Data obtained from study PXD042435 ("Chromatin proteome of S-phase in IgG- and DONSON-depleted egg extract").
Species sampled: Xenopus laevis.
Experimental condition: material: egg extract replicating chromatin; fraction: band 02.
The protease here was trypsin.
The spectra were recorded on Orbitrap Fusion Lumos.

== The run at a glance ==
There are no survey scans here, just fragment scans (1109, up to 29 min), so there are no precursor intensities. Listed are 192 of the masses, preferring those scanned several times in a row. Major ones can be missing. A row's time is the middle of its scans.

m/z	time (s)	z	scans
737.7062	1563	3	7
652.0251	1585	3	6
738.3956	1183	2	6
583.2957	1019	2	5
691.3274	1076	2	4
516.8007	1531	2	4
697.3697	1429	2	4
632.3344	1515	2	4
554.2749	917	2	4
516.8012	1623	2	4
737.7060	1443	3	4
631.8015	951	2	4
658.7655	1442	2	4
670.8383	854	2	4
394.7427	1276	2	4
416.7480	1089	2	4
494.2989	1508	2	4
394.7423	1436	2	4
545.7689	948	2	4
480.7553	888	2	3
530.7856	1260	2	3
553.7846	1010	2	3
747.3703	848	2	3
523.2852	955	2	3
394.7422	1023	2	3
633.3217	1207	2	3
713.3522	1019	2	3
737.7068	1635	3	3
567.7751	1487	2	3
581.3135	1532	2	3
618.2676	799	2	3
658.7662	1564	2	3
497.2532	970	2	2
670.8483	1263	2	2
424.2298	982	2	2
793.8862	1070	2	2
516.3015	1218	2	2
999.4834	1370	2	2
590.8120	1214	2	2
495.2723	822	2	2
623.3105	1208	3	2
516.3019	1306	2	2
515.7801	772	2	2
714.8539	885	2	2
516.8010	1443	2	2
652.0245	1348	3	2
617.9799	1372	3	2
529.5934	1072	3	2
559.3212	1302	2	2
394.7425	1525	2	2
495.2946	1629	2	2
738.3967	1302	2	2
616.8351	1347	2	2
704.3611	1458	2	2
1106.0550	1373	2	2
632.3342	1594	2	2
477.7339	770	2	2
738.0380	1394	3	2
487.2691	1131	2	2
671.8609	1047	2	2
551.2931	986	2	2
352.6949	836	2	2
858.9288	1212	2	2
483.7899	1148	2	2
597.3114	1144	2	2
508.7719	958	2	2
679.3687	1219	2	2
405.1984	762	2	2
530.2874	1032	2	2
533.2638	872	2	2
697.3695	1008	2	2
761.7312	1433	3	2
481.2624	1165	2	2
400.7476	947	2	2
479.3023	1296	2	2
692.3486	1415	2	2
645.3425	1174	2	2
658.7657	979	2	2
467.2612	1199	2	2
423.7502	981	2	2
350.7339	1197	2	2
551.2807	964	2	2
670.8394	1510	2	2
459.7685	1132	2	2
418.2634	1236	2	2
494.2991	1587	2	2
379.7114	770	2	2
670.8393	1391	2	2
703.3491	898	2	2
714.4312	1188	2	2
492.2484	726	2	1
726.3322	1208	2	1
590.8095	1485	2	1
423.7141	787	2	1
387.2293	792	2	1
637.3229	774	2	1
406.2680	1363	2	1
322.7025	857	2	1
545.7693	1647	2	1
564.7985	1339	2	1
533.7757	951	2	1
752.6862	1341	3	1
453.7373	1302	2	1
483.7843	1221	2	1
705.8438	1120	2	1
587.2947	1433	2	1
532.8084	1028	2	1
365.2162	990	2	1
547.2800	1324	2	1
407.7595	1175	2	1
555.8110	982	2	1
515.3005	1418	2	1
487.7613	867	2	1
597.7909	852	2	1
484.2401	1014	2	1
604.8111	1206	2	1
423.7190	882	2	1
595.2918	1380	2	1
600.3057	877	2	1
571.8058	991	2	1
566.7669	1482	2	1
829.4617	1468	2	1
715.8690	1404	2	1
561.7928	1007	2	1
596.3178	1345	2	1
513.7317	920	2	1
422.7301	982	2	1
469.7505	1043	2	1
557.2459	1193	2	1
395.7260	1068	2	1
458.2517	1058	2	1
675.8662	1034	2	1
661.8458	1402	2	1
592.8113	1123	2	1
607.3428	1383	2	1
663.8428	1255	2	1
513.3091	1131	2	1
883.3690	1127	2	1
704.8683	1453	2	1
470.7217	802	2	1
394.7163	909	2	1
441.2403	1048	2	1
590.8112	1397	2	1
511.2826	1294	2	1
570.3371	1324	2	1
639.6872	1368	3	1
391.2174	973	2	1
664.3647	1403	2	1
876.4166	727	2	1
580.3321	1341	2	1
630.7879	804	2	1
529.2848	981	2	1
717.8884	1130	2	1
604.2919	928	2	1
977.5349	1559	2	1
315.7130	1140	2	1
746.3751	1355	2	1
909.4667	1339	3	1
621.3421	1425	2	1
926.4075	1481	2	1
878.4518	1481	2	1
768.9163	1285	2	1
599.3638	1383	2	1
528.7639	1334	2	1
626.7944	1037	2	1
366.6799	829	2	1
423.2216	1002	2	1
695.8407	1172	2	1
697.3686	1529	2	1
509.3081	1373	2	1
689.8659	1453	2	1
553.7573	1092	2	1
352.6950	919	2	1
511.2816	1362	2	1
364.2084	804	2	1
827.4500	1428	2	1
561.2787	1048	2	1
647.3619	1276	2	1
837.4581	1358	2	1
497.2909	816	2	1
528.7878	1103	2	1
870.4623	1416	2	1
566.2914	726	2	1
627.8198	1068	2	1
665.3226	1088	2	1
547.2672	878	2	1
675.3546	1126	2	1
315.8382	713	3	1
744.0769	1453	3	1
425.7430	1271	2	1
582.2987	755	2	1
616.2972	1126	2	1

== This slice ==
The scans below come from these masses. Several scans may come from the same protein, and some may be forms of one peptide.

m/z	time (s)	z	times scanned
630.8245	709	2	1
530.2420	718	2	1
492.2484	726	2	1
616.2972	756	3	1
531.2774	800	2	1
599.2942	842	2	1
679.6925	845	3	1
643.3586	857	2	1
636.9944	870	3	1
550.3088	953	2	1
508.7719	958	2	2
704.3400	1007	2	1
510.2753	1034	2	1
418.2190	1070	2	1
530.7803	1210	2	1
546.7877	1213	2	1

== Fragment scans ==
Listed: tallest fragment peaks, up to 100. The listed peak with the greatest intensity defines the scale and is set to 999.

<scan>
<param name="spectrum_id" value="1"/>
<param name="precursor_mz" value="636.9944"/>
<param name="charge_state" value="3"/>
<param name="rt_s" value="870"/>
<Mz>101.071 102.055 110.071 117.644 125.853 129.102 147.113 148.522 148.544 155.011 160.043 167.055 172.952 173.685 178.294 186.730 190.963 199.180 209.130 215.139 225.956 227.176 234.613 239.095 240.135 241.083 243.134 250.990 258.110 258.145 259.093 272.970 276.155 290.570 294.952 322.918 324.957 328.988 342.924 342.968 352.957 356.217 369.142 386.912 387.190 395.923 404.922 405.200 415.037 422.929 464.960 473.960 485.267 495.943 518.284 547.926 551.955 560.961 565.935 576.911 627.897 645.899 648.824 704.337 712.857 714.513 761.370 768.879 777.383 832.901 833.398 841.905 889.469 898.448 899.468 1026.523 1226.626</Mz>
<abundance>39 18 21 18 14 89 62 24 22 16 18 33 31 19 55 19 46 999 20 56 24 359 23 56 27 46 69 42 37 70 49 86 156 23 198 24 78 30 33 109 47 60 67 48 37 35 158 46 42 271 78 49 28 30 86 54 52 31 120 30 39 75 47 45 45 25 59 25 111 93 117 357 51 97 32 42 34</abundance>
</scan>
Peak assignments: [(147.113, "y1 +K"), (276.155, "y2 +E"), (405.200, "y3 +E"), (518.284, "y4 +I"), (761.370, "y6 +QD"), (889.469, "y7 +K"), (1026.523, "y8 +H"), (712.857, "y12^2"), (777.383, "y13^2 +E"), (841.905, "y14^2 +E"), (898.448, "y15^2 +L"), (227.176, "b2 +LL"), (356.217, "b3 +E"), (485.267, "b4 +E"), (129.102, "y1-H2O"), (258.145, "y2-H2O"), (387.190, "y3-H2O"), (832.901, "y14-H2O^2"), (833.398, "y14-NH3^2"), (199.180, "a2"), (215.139, "int(LE-CO)"), (241.083, "int(EE-H2O)"), (243.134, "int(LE)"), (258.110, "int(EQ)"), (259.093, "int(EE)"), (101.071, "Q immonium"), (102.055, "E immonium"), (110.071, "H immonium")]
Candidates, best first:
#1 LLEEQAAQHKQDIEEK (prob. 0.99)
Protein: Plectin isoform X1 (plec.S, A0A8J1L4U2)

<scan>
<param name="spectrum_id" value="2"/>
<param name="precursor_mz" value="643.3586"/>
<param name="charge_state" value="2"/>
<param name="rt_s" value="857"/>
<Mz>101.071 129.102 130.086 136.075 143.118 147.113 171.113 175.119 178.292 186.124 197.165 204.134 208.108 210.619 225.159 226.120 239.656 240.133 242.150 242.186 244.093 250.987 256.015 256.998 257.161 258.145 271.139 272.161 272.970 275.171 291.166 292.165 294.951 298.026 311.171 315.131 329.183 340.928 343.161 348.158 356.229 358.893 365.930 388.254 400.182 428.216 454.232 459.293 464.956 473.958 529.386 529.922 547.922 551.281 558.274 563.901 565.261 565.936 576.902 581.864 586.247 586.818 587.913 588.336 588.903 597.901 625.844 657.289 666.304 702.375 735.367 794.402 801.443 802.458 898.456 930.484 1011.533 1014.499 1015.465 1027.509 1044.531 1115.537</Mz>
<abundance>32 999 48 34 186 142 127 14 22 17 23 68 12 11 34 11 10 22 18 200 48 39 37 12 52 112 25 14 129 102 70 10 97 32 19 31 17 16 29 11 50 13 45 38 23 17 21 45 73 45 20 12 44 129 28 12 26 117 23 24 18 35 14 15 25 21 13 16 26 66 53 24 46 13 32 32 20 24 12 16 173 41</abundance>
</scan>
Peak assignments: [(147.113, "y1 +K"), (275.171, "y2 +Q"), (388.254, "y3 +I"), (459.293, "y4 +A"), (588.336, "y5 +E"), (702.375, "y6 +N"), (801.443, "y7 +V"), (930.484, "y8 +E"), (1044.531, "y9 +N"), (586.818, "y10^2 +K"), (242.186, "b2 +LK"), (356.229, "b3 +N"), (898.456, "b8"), (1011.533, "b9 +I"), (129.102, "y1-H2O"), (130.086, "y1-NH3"), (257.161, "y2-H2O"), (258.145, "y2-NH3"), (1027.509, "y9-NH3"), (225.159, "b2-NH3"), (315.131, "int(NEA)"), (343.161, "int(NEV)"), (428.216, "int(NEAI)"), (101.071, "Q immonium")]
Candidates, best first:
#1 LKNEVNEAIQK (prob. 0.99)
Protein: Plectin isoform X1 (plec.S, A0A8J1L4U2)

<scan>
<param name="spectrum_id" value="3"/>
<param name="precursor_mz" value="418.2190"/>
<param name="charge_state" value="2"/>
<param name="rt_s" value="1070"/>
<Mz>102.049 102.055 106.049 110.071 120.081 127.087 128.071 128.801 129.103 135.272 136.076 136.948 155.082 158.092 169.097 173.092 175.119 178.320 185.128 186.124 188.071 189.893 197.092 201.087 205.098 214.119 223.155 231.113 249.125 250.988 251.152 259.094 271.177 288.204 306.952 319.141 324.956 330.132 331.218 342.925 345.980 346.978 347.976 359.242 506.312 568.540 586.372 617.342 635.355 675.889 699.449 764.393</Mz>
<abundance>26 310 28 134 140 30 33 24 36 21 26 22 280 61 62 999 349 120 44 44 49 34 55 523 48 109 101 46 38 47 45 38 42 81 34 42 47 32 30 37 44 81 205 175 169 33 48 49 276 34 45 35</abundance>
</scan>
Peak assignments: [(175.119, "y1 +R"), (288.204, "y2 +L"), (359.242, "y3 +A"), (506.312, "y4 +F"), (635.355, "y5 +E"), (764.393, "y6 +E"), (201.087, "b2 +AE"), (330.132, "b3 +E"), (158.092, "y1-NH3"), (271.177, "y2-NH3"), (617.342, "y5-H2O"), (173.092, "a2"), (185.128, "int(AL)"), (259.094, "int(EE)"), (102.055, "E immonium"), (120.081, "F immonium")]
Candidates, best first:
#1 AEEFALR (prob. 0.99)
Protein: Plectin isoform X1 (plec.S, A0A8J1L4U2)

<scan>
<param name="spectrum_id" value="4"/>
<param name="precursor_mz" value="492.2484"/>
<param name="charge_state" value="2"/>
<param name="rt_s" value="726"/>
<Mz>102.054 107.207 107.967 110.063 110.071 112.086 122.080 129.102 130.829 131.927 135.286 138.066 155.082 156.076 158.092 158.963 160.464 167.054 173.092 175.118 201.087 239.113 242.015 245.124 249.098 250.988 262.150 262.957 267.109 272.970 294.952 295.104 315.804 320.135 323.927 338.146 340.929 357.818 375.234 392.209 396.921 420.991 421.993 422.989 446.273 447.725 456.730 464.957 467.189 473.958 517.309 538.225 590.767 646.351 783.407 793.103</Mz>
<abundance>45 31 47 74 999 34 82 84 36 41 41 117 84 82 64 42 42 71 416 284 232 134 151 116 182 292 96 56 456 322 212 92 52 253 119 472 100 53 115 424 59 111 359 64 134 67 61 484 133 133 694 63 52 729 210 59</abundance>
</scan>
Peak assignments: [(175.118, "y1 +R"), (262.150, "y2 +S"), (375.234, "y3 +L"), (446.273, "y4 +A"), (517.309, "y5 +A"), (646.351, "y6 +E"), (783.407, "y7 +H"), (392.209, "y7^2"), (456.730, "y8^2 +E"), (201.087, "b2 +AE"), (338.146, "b3 +H"), (467.189, "b4 +E"), (538.225, "b5 +A"), (158.092, "y1-NH3"), (245.124, "y2-NH3"), (447.725, "y8-H2O^2"), (320.135, "b3-H2O"), (173.092, "a2"), (239.113, "int(EH-CO)"), (249.098, "int(EH-H2O)"), (267.109, "int(EH)"), (102.054, "E immonium"), (110.071, "H immonium"), (112.086, "R-NH3 immonium")]
Candidates, best first:
#1 AEHEAALSR (prob. 0.99)
Protein: Plectin isoform X1 (plec.S, A0A8J1L4U2)

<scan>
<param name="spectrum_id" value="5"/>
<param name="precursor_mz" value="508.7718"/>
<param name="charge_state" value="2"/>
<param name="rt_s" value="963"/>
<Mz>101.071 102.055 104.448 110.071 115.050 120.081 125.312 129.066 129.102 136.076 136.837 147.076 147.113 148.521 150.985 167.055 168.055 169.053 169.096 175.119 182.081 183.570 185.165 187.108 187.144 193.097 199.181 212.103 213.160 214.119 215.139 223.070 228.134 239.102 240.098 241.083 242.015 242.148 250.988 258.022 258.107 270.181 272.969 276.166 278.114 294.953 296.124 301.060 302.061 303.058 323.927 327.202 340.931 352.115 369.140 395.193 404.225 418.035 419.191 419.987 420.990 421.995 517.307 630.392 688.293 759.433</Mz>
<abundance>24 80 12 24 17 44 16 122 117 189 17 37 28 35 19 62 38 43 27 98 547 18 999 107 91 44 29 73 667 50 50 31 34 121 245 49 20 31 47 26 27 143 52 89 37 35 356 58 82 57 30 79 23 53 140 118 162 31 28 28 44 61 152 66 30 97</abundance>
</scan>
Peak assignments: [(175.119, "y1 +R"), (276.166, "y2 +T"), (404.225, "y3 +Q"), (517.307, "y4 +L"), (630.392, "y5 +L"), (759.433, "y6 +E"), (258.107, "b2 +EQ"), (240.098, "b2-H2O"), (241.083, "b2-NH3"), (369.140, "b3-H2O"), (102.055, "a1"), (101.071, "Q immonium")]
Candidates, best first:
#1 EQELLQTR (prob. 0.99)
Protein: Plectin isoform X1 (plec.S, A0A8J1L4U2)

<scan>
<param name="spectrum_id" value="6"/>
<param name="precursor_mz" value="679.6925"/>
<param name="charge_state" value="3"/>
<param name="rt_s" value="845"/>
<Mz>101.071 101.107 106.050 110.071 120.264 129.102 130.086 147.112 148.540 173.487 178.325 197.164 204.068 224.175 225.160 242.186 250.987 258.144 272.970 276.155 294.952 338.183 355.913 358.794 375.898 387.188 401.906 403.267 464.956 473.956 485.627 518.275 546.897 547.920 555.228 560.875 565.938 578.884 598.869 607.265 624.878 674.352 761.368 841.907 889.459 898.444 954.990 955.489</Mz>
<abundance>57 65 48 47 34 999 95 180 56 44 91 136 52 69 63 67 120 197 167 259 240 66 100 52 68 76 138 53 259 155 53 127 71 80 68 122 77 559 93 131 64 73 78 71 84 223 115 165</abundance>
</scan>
Compared with scan 1, the neutral mass is about 128.09 Da heavier. The peaks in common include scan 1's y1, y2, y4, y6, y7, y14^2 and y15^2.
Peak assignments: [(147.112, "y1 +K"), (276.155, "y2 +E"), (518.275, "y4 +IE"), (761.368, "y6 +QD"), (889.459, "y7 +K"), (841.907, "y14^2"), (898.444, "y15^2 +L"), (954.990, "y16^2 +L"), (242.186, "b2 +KL"), (129.102, "y1-H2O"), (130.086, "y1-NH3"), (258.144, "y2-H2O"), (387.188, "y3-H2O"), (224.175, "b2-H2O"), (225.160, "b2-NH3"), (101.107, "a1"), (101.071, "Q immonium"), (110.071, "H immonium"), (955.489, "y16^2 isotope")]
Candidates, best first:
#1 KLLEEQAAQHKQDIEEK (prob. 0.99)
Protein: Plectin isoform X1 (plec.S, A0A8J1L4U2)

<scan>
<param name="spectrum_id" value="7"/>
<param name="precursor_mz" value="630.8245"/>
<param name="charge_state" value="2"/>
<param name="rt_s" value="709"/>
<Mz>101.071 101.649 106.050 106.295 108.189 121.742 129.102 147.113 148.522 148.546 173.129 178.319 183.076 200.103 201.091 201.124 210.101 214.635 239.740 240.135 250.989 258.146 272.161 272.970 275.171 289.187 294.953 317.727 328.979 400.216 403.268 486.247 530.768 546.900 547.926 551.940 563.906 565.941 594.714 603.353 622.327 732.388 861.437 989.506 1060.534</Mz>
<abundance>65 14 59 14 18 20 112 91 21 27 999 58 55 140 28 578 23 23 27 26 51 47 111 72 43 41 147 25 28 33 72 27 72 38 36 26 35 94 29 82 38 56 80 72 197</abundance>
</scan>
Peak assignments: [(147.113, "y1 +K"), (275.171, "y2 +Q"), (403.268, "y3 +K"), (603.353, "y5 +AE"), (732.388, "y6 +E"), (861.437, "y7 +E"), (989.506, "y8 +Q"), (1060.534, "y9 +A"), (530.768, "y9^2"), (201.124, "b2 +TV"), (272.161, "b3 +A"), (400.216, "b4 +Q"), (129.102, "y1-H2O"), (258.146, "y2-NH3"), (486.247, "y8-H2O^2"), (173.129, "a2"), (200.103, "int(AQ)"), (101.071, "Q immonium")]
Candidates, best first:
#1 TVAQEEAEKQK (prob. 0.99)
Protein: Plectin isoform X1 (plec.S, A0A8J1L4U2)

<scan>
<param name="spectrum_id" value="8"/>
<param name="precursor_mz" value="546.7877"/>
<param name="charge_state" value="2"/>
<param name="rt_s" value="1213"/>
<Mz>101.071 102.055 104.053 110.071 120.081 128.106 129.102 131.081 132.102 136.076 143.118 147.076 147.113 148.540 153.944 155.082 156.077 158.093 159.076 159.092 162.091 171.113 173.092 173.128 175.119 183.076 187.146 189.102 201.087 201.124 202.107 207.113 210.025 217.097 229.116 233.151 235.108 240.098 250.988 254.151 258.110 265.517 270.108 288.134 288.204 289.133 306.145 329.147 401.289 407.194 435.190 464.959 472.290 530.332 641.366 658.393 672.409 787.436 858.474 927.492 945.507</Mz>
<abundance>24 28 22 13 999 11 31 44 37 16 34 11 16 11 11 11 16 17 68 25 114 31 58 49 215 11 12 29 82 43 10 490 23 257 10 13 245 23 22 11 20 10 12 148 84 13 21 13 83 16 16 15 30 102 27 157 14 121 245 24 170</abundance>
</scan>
Peak assignments: [(175.119, "y1 +R"), (288.204, "y2 +I"), (401.289, "y3 +L"), (530.332, "y4 +E"), (658.393, "y5 +Q"), (787.436, "y6 +E"), (858.474, "y7 +A"), (945.507, "y8 +S"), (235.108, "b2 +FS"), (306.145, "b3 +A"), (435.190, "b4 +E"), (158.093, "y1-NH3"), (641.366, "y5-NH3"), (927.492, "y8-H2O"), (217.097, "b2-H2O"), (288.134, "b3-H2O"), (207.113, "a2"), (407.194, "a4"), (131.081, "int(SA-CO)"), (159.076, "int(SA)"), (173.092, "int(AE-CO)"), (183.076, "int(AE-H2O)"), (201.087, "int(AE)"), (240.098, "int(EQ-H2O)"), (258.110, "int(EQ)"), (329.147, "int(AEQ)"), (101.071, "Q immonium"), (102.055, "E immonium"), (120.081, "F immonium")]
Candidates, best first:
#1 FSAEQELIR (prob. 0.99)
Protein: Plectin isoform X1 (plec.S, A0A8J1L4U2)

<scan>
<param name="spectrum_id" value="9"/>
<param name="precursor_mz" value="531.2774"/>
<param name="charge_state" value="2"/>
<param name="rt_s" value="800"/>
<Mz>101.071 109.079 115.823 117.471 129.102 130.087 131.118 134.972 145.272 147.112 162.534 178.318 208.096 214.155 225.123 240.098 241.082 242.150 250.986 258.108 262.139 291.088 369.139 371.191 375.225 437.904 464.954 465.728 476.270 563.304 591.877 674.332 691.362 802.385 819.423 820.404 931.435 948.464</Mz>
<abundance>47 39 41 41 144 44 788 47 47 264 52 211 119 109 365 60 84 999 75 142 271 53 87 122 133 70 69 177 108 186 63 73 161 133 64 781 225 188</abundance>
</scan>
Peak assignments: [(147.112, "y1 +K"), (262.139, "y2 +D"), (375.225, "y3 +L"), (476.270, "y4 +T"), (563.304, "y5 +S"), (691.362, "y6 +Q"), (820.404, "y7 +E"), (948.464, "y8 +Q"), (242.150, "b2 +IQ"), (371.191, "b3 +E"), (129.102, "y1-H2O"), (130.087, "y1-NH3"), (674.332, "y6-NH3"), (931.435, "y8-NH3"), (465.728, "y8-H2O^2"), (225.123, "b2-NH3"), (214.155, "a2"), (240.098, "int(QE-H2O)"), (258.108, "int(QE)"), (101.071, "Q immonium")]
Candidates, best first:
#1 IQEQSTLDK (prob. 0.99)
Protein: Plectin isoform X1 (plec.S, A0A8J1L4U2)

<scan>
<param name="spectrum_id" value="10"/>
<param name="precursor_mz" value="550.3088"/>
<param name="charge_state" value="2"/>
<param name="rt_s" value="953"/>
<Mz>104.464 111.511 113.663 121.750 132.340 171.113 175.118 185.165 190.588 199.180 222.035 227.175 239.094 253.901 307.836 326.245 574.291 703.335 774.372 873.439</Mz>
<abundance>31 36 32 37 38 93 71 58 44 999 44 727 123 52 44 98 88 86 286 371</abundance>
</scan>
Peak assignments: [(175.118, "y1 +R"), (574.291, "y5"), (703.335, "y6 +E"), (774.372, "y7 +A"), (873.439, "y8 +V"), (227.175, "b2 +II"), (326.245, "b3 +V"), (199.180, "a2"), (171.113, "int(VA)")]
Candidates, best first:
#1 IIVAEQEAAR (prob. 0.99)
Protein: Plectin isoform X1 (plec.S, A0A8J1L4U2)

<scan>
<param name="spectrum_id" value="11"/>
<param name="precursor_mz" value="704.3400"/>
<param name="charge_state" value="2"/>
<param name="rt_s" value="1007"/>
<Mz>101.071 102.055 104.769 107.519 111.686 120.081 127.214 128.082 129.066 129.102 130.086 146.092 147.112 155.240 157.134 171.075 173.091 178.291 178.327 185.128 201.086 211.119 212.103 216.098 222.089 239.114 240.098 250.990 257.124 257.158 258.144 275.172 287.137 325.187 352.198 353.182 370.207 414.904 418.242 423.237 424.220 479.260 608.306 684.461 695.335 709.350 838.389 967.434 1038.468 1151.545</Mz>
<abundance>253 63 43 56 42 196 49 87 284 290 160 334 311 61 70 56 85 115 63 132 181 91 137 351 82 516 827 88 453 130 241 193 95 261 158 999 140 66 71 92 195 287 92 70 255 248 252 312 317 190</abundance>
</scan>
Peak assignments: [(147.112, "y1 +K"), (275.172, "y2 +Q"), (479.260, "y4 +GF"), (608.306, "y5 +E"), (709.350, "y6 +T"), (838.389, "y7 +E"), (967.434, "y8 +E"), (1038.468, "y9 +A"), (1151.545, "y10 +L"), (257.124, "b2 +QQ"), (370.207, "b3 +L"), (129.102, "y1-H2O"), (130.086, "y1-NH3"), (257.158, "y2-H2O"), (258.144, "y2-NH3"), (239.114, "b2-H2O"), (240.098, "b2-NH3"), (352.198, "b3-H2O"), (353.182, "b3-NH3"), (423.237, "b4-H2O"), (424.220, "b4-NH3"), (101.071, "a1"), (695.335, "precursor-H2O^2"), (157.134, "int(LA-CO)"), (173.091, "int(AE-CO)"), (185.128, "int(LA)"), (201.086, "int(AE)"), (102.055, "E immonium"), (120.081, "F immonium")]
Candidates, best first:
#1 QQLAEETEGFQK (prob. 0.99)
Protein: Plectin isoform X1 (plec.S, A0A8J1L4U2)

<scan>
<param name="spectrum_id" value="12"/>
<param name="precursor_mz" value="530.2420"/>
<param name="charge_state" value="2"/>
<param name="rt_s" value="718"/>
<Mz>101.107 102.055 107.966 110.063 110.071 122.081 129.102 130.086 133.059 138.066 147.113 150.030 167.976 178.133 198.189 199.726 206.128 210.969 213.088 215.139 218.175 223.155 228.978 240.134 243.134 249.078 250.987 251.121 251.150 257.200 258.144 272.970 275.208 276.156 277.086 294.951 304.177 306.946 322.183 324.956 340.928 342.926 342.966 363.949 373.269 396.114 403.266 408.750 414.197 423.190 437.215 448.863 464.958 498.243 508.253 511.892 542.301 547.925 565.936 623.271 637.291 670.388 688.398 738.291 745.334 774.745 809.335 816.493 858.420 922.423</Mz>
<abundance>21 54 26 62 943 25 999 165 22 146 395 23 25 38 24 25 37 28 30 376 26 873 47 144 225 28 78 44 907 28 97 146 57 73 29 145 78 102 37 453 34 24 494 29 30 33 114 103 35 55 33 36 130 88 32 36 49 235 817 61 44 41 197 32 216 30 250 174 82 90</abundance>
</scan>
Peak assignments: [(147.113, "y1 +K"), (276.156, "y2 +E"), (423.190, "y3 +M(+15.99)"), (623.271, "y5 +AE"), (738.291, "y6 +D"), (809.335, "y7 +A"), (922.423, "y8 +L"), (251.150, "b2 +HL"), (322.183, "b3 +A"), (437.215, "b4 +D"), (508.253, "b5 +A"), (637.291, "b6 +E"), (129.102, "y1-H2O"), (130.086, "y1-NH3"), (258.144, "y2-H2O"), (745.334, "y7-CH4SO"), (858.420, "y8-CH4SO"), (304.177, "b3-H2O"), (223.155, "a2"), (498.243, "precursor-CH4SO^2"), (101.107, "K immonium"), (102.055, "E immonium"), (110.071, "H immonium")]
Candidates, best first:
#1 HLADAEM(+15.99)EK (prob. 0.99)
Protein: Plectin isoform X1 (plec.S, A0A8J1L4U2)

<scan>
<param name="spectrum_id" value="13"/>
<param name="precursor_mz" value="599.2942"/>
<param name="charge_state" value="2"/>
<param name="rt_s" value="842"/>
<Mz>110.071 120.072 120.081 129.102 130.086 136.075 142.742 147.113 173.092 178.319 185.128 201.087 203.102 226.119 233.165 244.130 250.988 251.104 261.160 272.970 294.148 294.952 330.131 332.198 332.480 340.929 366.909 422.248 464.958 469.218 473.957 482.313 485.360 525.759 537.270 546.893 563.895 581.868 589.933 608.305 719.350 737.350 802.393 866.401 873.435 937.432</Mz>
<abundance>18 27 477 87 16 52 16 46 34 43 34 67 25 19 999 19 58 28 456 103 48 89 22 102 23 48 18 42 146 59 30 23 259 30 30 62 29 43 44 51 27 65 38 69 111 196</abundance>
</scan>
Peak assignments: [(147.113, "y1 +K"), (294.148, "y2 +M(+15.99)"), (422.248, "y3 +K"), (537.270, "y4 +D"), (608.305, "y5 +A"), (737.350, "y6 +E"), (866.401, "y7 +E"), (937.432, "y8 +A"), (469.218, "y8^2"), (525.759, "y9^2 +L"), (261.160, "b2 +FL"), (332.198, "b3 +A"), (129.102, "y1-H2O"), (130.086, "y1-NH3"), (802.393, "y7-CH4SO"), (873.435, "y8-CH4SO"), (233.165, "a2"), (173.092, "int(AE-CO)"), (185.128, "int(LA)"), (201.087, "int(AE)"), (244.130, "int(DK)"), (330.131, "int(AEE)"), (120.081, "F immonium")]
Candidates, best first:
#1 FLAEEADKM(+15.99)K (prob. 0.99)
Protein: Plectin isoform X1 (plec.S, A0A8J1L4U2)

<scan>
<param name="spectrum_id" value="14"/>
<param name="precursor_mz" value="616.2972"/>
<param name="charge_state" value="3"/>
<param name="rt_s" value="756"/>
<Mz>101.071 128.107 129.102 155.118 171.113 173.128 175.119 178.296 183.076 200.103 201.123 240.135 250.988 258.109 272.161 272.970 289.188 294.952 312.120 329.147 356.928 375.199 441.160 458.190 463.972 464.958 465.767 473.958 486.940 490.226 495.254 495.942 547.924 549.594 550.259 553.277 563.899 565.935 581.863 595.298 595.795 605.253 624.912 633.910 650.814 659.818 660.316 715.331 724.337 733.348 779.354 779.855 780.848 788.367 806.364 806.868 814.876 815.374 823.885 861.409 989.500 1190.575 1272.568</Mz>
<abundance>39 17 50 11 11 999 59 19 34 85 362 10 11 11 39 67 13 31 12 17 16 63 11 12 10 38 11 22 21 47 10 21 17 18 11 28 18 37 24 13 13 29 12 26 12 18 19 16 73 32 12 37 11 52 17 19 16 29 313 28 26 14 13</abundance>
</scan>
Compared with scan 7, this peptide measures about 586.24 Da heavier. The peaks in common include scan 7's b2 and b3. Shifted by that mass, divided by the ion's charge: that scan's y1 to 733.348 (y6 here), y2 to 861.409 (y7 here), y3 to 989.500 (y8 here), y9^2 to 823.885 (y14^2 here).
Peak assignments: [(175.119, "y1 +R"), (375.199, "y3 +AE"), (490.226, "y4 +D"), (605.253, "y5 +D"), (733.348, "y6 +K"), (861.409, "y7 +Q"), (989.500, "y8 +K"), (495.254, "y8^2"), (595.298, "y10^2 +AE"), (659.818, "y11^2 +E"), (724.337, "y12^2 +E"), (788.367, "y13^2 +Q"), (823.885, "y14^2 +A"), (549.594, "y14^3"), (201.123, "b2 +TV"), (272.161, "b3 +A"), (650.814, "y11-H2O^2"), (779.354, "y13-H2O^2"), (779.855, "y13-NH3^2"), (814.876, "y14-H2O^2"), (815.374, "y14-NH3^2"), (173.128, "a2"), (171.113, "int(VA)"), (200.103, "int(AQ)"), (258.109, "int(QE)"), (329.147, "int(AQE)"), (458.190, "int(AQEE)"), (101.071, "Q immonium"), (595.795, "y10^2 isotope"), (660.316, "y11^2 isotope")]
Candidates, best first:
#1 TVAQEEAEKQKDDAER (prob. 0.99)
Protein: Plectin isoform X1 (plec.S, A0A8J1L4U2)

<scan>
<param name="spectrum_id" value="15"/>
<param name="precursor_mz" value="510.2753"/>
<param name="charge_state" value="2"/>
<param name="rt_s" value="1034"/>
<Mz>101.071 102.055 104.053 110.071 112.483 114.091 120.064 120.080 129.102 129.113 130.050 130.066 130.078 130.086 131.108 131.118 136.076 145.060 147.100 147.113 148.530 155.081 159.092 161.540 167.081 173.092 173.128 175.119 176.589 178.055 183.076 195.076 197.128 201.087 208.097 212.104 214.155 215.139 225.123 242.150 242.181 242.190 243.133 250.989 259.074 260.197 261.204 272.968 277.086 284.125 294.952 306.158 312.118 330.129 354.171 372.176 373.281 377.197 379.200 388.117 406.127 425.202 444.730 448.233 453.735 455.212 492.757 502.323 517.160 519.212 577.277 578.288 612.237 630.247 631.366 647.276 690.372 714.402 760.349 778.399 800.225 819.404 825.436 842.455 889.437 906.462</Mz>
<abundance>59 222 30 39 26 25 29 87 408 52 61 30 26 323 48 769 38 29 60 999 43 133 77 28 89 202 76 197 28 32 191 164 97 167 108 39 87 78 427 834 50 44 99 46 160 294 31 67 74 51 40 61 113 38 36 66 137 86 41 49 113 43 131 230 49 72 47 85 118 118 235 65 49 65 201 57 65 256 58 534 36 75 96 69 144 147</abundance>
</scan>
Peak assignments: [(147.113, "y1 +K"), (260.197, "y2 +I"), (373.281, "y3 +L"), (502.323, "y4 +E"), (631.366, "y5 +E"), (778.399, "y6 +M(+15.99)"), (906.462, "y7 +Q"), (453.735, "y7^2"), (242.150, "b2 +IQ"), (647.276, "b5 +M(+15.99)EE"), (760.349, "b6 +L"), (129.102, "y1-H2O"), (130.086, "y1-NH3"), (714.402, "y6-CH4SO"), (889.437, "y7-NH3"), (444.730, "y7-H2O^2"), (225.123, "b2-NH3"), (630.247, "b5-NH3"), (214.155, "a2"), (215.139, "int(EL-CO)"), (243.133, "int(EL)"), (259.074, "int(M(+15.99)E-H2O)"), (277.086, "int(M(+15.99)E)"), (372.176, "int(EEL)"), (388.117, "int(M(+15.99)EE-H2O)"), (406.127, "int(M(+15.99)EE)"), (519.212, "int(M(+15.99)EEL)"), (101.071, "Q immonium"), (102.055, "E immonium"), (104.053, "M immonium")]
Candidates, best first:
#1 IQM(+15.99)EELIK (prob. 0.99)
Protein: Plectin isoform X1 (plec.S, A0A8J1L4U2)

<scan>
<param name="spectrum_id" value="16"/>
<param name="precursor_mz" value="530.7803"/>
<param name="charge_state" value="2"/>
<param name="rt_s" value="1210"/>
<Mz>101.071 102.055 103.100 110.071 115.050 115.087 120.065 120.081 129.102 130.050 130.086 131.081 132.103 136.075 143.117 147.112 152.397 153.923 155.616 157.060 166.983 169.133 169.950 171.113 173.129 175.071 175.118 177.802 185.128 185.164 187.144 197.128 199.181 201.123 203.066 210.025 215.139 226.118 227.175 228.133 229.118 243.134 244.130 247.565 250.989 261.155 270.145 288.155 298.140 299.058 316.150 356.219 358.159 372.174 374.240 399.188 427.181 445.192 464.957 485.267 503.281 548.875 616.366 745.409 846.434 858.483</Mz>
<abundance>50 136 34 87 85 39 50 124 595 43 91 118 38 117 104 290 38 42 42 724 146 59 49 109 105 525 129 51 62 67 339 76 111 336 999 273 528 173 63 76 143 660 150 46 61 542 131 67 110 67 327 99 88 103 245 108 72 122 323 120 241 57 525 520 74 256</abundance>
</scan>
Peak assignments: [(147.112, "y1 +K"), (261.155, "y2 +N"), (374.240, "y3 +L"), (503.281, "y4 +E"), (616.366, "y5 +L"), (745.409, "y6 +E"), (203.066, "b2 +SD"), (316.150, "b3 +L"), (445.192, "b4 +E"), (129.102, "y1-H2O"), (130.086, "y1-NH3"), (244.130, "y2-NH3"), (485.267, "y4-H2O"), (298.140, "b3-H2O"), (427.181, "b4-H2O"), (175.071, "a2"), (288.155, "a3"), (201.123, "int(DL-CO)"), (215.139, "int(LE-CO)"), (228.133, "int(LN)"), (229.118, "int(DL)"), (243.134, "int(LE)"), (356.219, "int(LEL)"), (358.159, "int(DLE)"), (372.174, "int(ELE)"), (102.055, "E immonium")]
Candidates, best first:
#1 SDLELELNK (prob. 0.99)
Protein: Plectin isoform X1 (plec.S, A0A8J1L4U2)

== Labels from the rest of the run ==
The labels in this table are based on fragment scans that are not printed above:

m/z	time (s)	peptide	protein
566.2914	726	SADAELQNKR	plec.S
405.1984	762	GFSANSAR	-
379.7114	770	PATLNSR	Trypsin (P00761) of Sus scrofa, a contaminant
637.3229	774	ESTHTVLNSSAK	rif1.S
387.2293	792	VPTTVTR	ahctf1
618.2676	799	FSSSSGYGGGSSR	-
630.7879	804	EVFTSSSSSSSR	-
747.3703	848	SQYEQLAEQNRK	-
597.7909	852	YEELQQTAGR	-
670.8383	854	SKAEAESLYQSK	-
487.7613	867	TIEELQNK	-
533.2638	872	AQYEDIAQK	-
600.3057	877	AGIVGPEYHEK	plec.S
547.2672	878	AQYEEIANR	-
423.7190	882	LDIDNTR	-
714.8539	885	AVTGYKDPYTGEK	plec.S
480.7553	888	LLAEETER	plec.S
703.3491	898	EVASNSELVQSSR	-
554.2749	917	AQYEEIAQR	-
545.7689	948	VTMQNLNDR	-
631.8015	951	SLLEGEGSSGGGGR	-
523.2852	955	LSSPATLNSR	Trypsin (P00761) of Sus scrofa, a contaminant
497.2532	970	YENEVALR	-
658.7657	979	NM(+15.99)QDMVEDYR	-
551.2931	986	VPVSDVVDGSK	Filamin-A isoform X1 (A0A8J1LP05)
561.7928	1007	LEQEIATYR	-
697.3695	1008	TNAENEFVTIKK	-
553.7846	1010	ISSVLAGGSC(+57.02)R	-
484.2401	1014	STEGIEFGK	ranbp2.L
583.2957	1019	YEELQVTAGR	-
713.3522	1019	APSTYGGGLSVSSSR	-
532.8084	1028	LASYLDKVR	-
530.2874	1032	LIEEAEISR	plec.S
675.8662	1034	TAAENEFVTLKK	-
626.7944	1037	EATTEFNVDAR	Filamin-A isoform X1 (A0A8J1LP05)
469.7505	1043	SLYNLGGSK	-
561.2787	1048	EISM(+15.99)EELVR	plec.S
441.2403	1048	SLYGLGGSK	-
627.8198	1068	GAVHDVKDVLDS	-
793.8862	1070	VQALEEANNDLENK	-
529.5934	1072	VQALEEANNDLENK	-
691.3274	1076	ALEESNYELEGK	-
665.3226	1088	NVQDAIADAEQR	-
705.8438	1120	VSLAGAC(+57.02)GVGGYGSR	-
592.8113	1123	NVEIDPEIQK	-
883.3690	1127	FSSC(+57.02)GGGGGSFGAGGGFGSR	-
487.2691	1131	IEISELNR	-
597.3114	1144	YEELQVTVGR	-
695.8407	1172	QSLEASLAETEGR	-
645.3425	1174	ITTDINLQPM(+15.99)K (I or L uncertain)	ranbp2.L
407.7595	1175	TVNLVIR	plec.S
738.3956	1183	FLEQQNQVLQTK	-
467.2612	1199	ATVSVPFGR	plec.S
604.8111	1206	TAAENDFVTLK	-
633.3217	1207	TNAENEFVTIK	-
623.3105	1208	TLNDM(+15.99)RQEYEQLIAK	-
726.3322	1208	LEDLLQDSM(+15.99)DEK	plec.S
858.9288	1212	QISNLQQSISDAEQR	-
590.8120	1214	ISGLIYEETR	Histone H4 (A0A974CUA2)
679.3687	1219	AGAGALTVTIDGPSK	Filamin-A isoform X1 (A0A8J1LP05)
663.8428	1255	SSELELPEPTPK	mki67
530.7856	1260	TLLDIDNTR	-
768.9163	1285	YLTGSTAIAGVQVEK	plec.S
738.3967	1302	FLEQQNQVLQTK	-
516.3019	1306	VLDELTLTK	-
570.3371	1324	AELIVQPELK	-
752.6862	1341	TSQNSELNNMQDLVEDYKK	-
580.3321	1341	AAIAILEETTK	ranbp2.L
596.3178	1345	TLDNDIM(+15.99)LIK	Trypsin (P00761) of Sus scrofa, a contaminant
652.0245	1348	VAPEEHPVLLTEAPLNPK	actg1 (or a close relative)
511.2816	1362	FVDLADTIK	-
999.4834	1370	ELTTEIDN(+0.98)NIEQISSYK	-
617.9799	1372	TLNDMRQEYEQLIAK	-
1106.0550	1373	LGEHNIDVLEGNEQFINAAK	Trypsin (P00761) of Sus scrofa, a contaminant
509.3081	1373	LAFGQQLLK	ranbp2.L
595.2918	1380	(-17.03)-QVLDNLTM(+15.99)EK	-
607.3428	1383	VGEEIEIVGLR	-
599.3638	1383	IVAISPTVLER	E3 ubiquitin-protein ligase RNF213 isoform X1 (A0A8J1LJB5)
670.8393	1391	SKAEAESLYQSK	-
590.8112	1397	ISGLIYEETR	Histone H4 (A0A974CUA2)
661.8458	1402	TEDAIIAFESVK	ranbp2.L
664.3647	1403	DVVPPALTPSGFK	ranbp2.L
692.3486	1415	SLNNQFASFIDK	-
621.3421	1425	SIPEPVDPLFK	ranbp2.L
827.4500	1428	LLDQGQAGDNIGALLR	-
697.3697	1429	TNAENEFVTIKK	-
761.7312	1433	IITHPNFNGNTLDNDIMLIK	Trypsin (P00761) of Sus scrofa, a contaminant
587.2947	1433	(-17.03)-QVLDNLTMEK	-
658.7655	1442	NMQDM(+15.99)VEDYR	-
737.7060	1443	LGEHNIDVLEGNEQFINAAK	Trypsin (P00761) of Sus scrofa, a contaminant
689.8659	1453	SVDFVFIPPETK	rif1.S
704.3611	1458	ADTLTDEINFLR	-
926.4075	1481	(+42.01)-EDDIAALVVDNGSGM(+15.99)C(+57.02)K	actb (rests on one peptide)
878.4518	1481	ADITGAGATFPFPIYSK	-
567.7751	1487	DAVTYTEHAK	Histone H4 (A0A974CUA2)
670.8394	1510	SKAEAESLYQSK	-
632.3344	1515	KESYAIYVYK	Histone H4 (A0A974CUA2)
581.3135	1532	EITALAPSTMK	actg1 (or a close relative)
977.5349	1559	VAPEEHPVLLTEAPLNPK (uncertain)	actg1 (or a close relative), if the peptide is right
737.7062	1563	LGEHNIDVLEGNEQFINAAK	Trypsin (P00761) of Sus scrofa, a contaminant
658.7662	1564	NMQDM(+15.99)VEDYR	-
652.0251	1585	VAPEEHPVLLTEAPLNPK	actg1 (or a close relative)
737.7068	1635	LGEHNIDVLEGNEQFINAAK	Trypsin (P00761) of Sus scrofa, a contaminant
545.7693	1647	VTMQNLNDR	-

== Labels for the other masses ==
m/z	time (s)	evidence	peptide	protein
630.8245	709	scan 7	TVAQEEAEKQK	plec.S
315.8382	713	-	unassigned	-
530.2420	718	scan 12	HLADAEM(+15.99)EK	plec.S
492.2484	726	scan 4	AEHEAALSR	plec.S
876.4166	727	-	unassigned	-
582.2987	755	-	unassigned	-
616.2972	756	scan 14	TVAQEEAEKQKDDAER	plec.S
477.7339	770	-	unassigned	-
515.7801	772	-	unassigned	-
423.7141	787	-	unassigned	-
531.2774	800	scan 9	IQEQSTLDK	plec.S
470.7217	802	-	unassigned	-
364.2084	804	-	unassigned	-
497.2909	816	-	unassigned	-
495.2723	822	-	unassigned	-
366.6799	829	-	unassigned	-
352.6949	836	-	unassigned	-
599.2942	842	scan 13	FLAEEADKM(+15.99)K	plec.S
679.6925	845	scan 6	KLLEEQAAQHKQDIEEK	plec.S
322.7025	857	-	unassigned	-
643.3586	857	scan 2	LKNEVNEAIQK	plec.S
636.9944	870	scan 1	LLEEQAAQHKQDIEEK	plec.S
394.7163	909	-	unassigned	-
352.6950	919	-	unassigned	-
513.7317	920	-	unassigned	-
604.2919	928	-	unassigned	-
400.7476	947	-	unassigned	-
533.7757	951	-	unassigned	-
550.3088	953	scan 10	IIVAEQEAAR	plec.S
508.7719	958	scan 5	EQELLQTR	plec.S
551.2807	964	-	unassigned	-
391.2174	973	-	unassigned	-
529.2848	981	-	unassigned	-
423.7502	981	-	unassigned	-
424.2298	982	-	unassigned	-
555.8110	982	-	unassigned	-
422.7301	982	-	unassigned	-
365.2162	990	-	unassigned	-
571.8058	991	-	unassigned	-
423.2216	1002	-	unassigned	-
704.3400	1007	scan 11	QQLAEETEGFQK	plec.S
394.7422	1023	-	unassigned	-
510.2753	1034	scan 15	IQM(+15.99)EELIK	plec.S
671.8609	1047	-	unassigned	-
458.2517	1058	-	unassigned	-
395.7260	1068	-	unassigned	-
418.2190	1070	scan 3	AEEFALR	plec.S
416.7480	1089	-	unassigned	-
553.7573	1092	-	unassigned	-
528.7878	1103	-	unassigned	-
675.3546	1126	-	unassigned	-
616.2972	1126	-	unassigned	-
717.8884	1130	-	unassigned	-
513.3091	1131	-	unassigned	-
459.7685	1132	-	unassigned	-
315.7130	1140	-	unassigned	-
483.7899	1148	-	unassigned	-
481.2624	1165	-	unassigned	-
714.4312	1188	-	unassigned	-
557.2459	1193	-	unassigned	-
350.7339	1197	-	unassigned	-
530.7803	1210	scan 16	SDLELELNK	plec.S
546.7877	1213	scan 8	FSAEQELIR	plec.S
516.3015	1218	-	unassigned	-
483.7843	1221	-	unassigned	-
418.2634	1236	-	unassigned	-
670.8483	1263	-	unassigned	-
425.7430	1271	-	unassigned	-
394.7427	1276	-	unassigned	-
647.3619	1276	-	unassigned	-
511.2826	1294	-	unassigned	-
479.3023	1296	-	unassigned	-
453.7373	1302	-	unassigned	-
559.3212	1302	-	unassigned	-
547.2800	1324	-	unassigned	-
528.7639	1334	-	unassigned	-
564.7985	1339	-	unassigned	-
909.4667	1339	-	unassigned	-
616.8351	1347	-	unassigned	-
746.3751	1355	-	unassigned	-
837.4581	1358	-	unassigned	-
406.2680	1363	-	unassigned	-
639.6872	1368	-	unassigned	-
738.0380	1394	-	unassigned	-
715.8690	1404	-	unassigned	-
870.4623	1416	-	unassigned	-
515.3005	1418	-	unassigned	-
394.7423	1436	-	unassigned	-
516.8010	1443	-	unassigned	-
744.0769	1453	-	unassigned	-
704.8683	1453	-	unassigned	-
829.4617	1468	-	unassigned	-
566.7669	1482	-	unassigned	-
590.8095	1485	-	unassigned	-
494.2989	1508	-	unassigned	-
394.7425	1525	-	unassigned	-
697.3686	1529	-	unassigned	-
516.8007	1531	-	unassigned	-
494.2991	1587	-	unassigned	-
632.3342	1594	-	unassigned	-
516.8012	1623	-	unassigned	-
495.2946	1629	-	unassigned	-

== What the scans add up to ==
- Scans 1, 2, 3, 4, 5, 6, 7, 8, 9, 10, 11, 12, 13, 14, 15 and 16: 16 peptides of Plectin isoform X1 (plec.S, A0A8J1L4U2). These scans cover residues 2494-2509, 2517-2523, 2547-2555, 2577-2587, 2716-2732, 2780-2788, 2831-2840, 2900-2916, 2938-2946, 2999-3007, 3073-3080, 3103-3112 and 3193-3204 of its 5414 residues.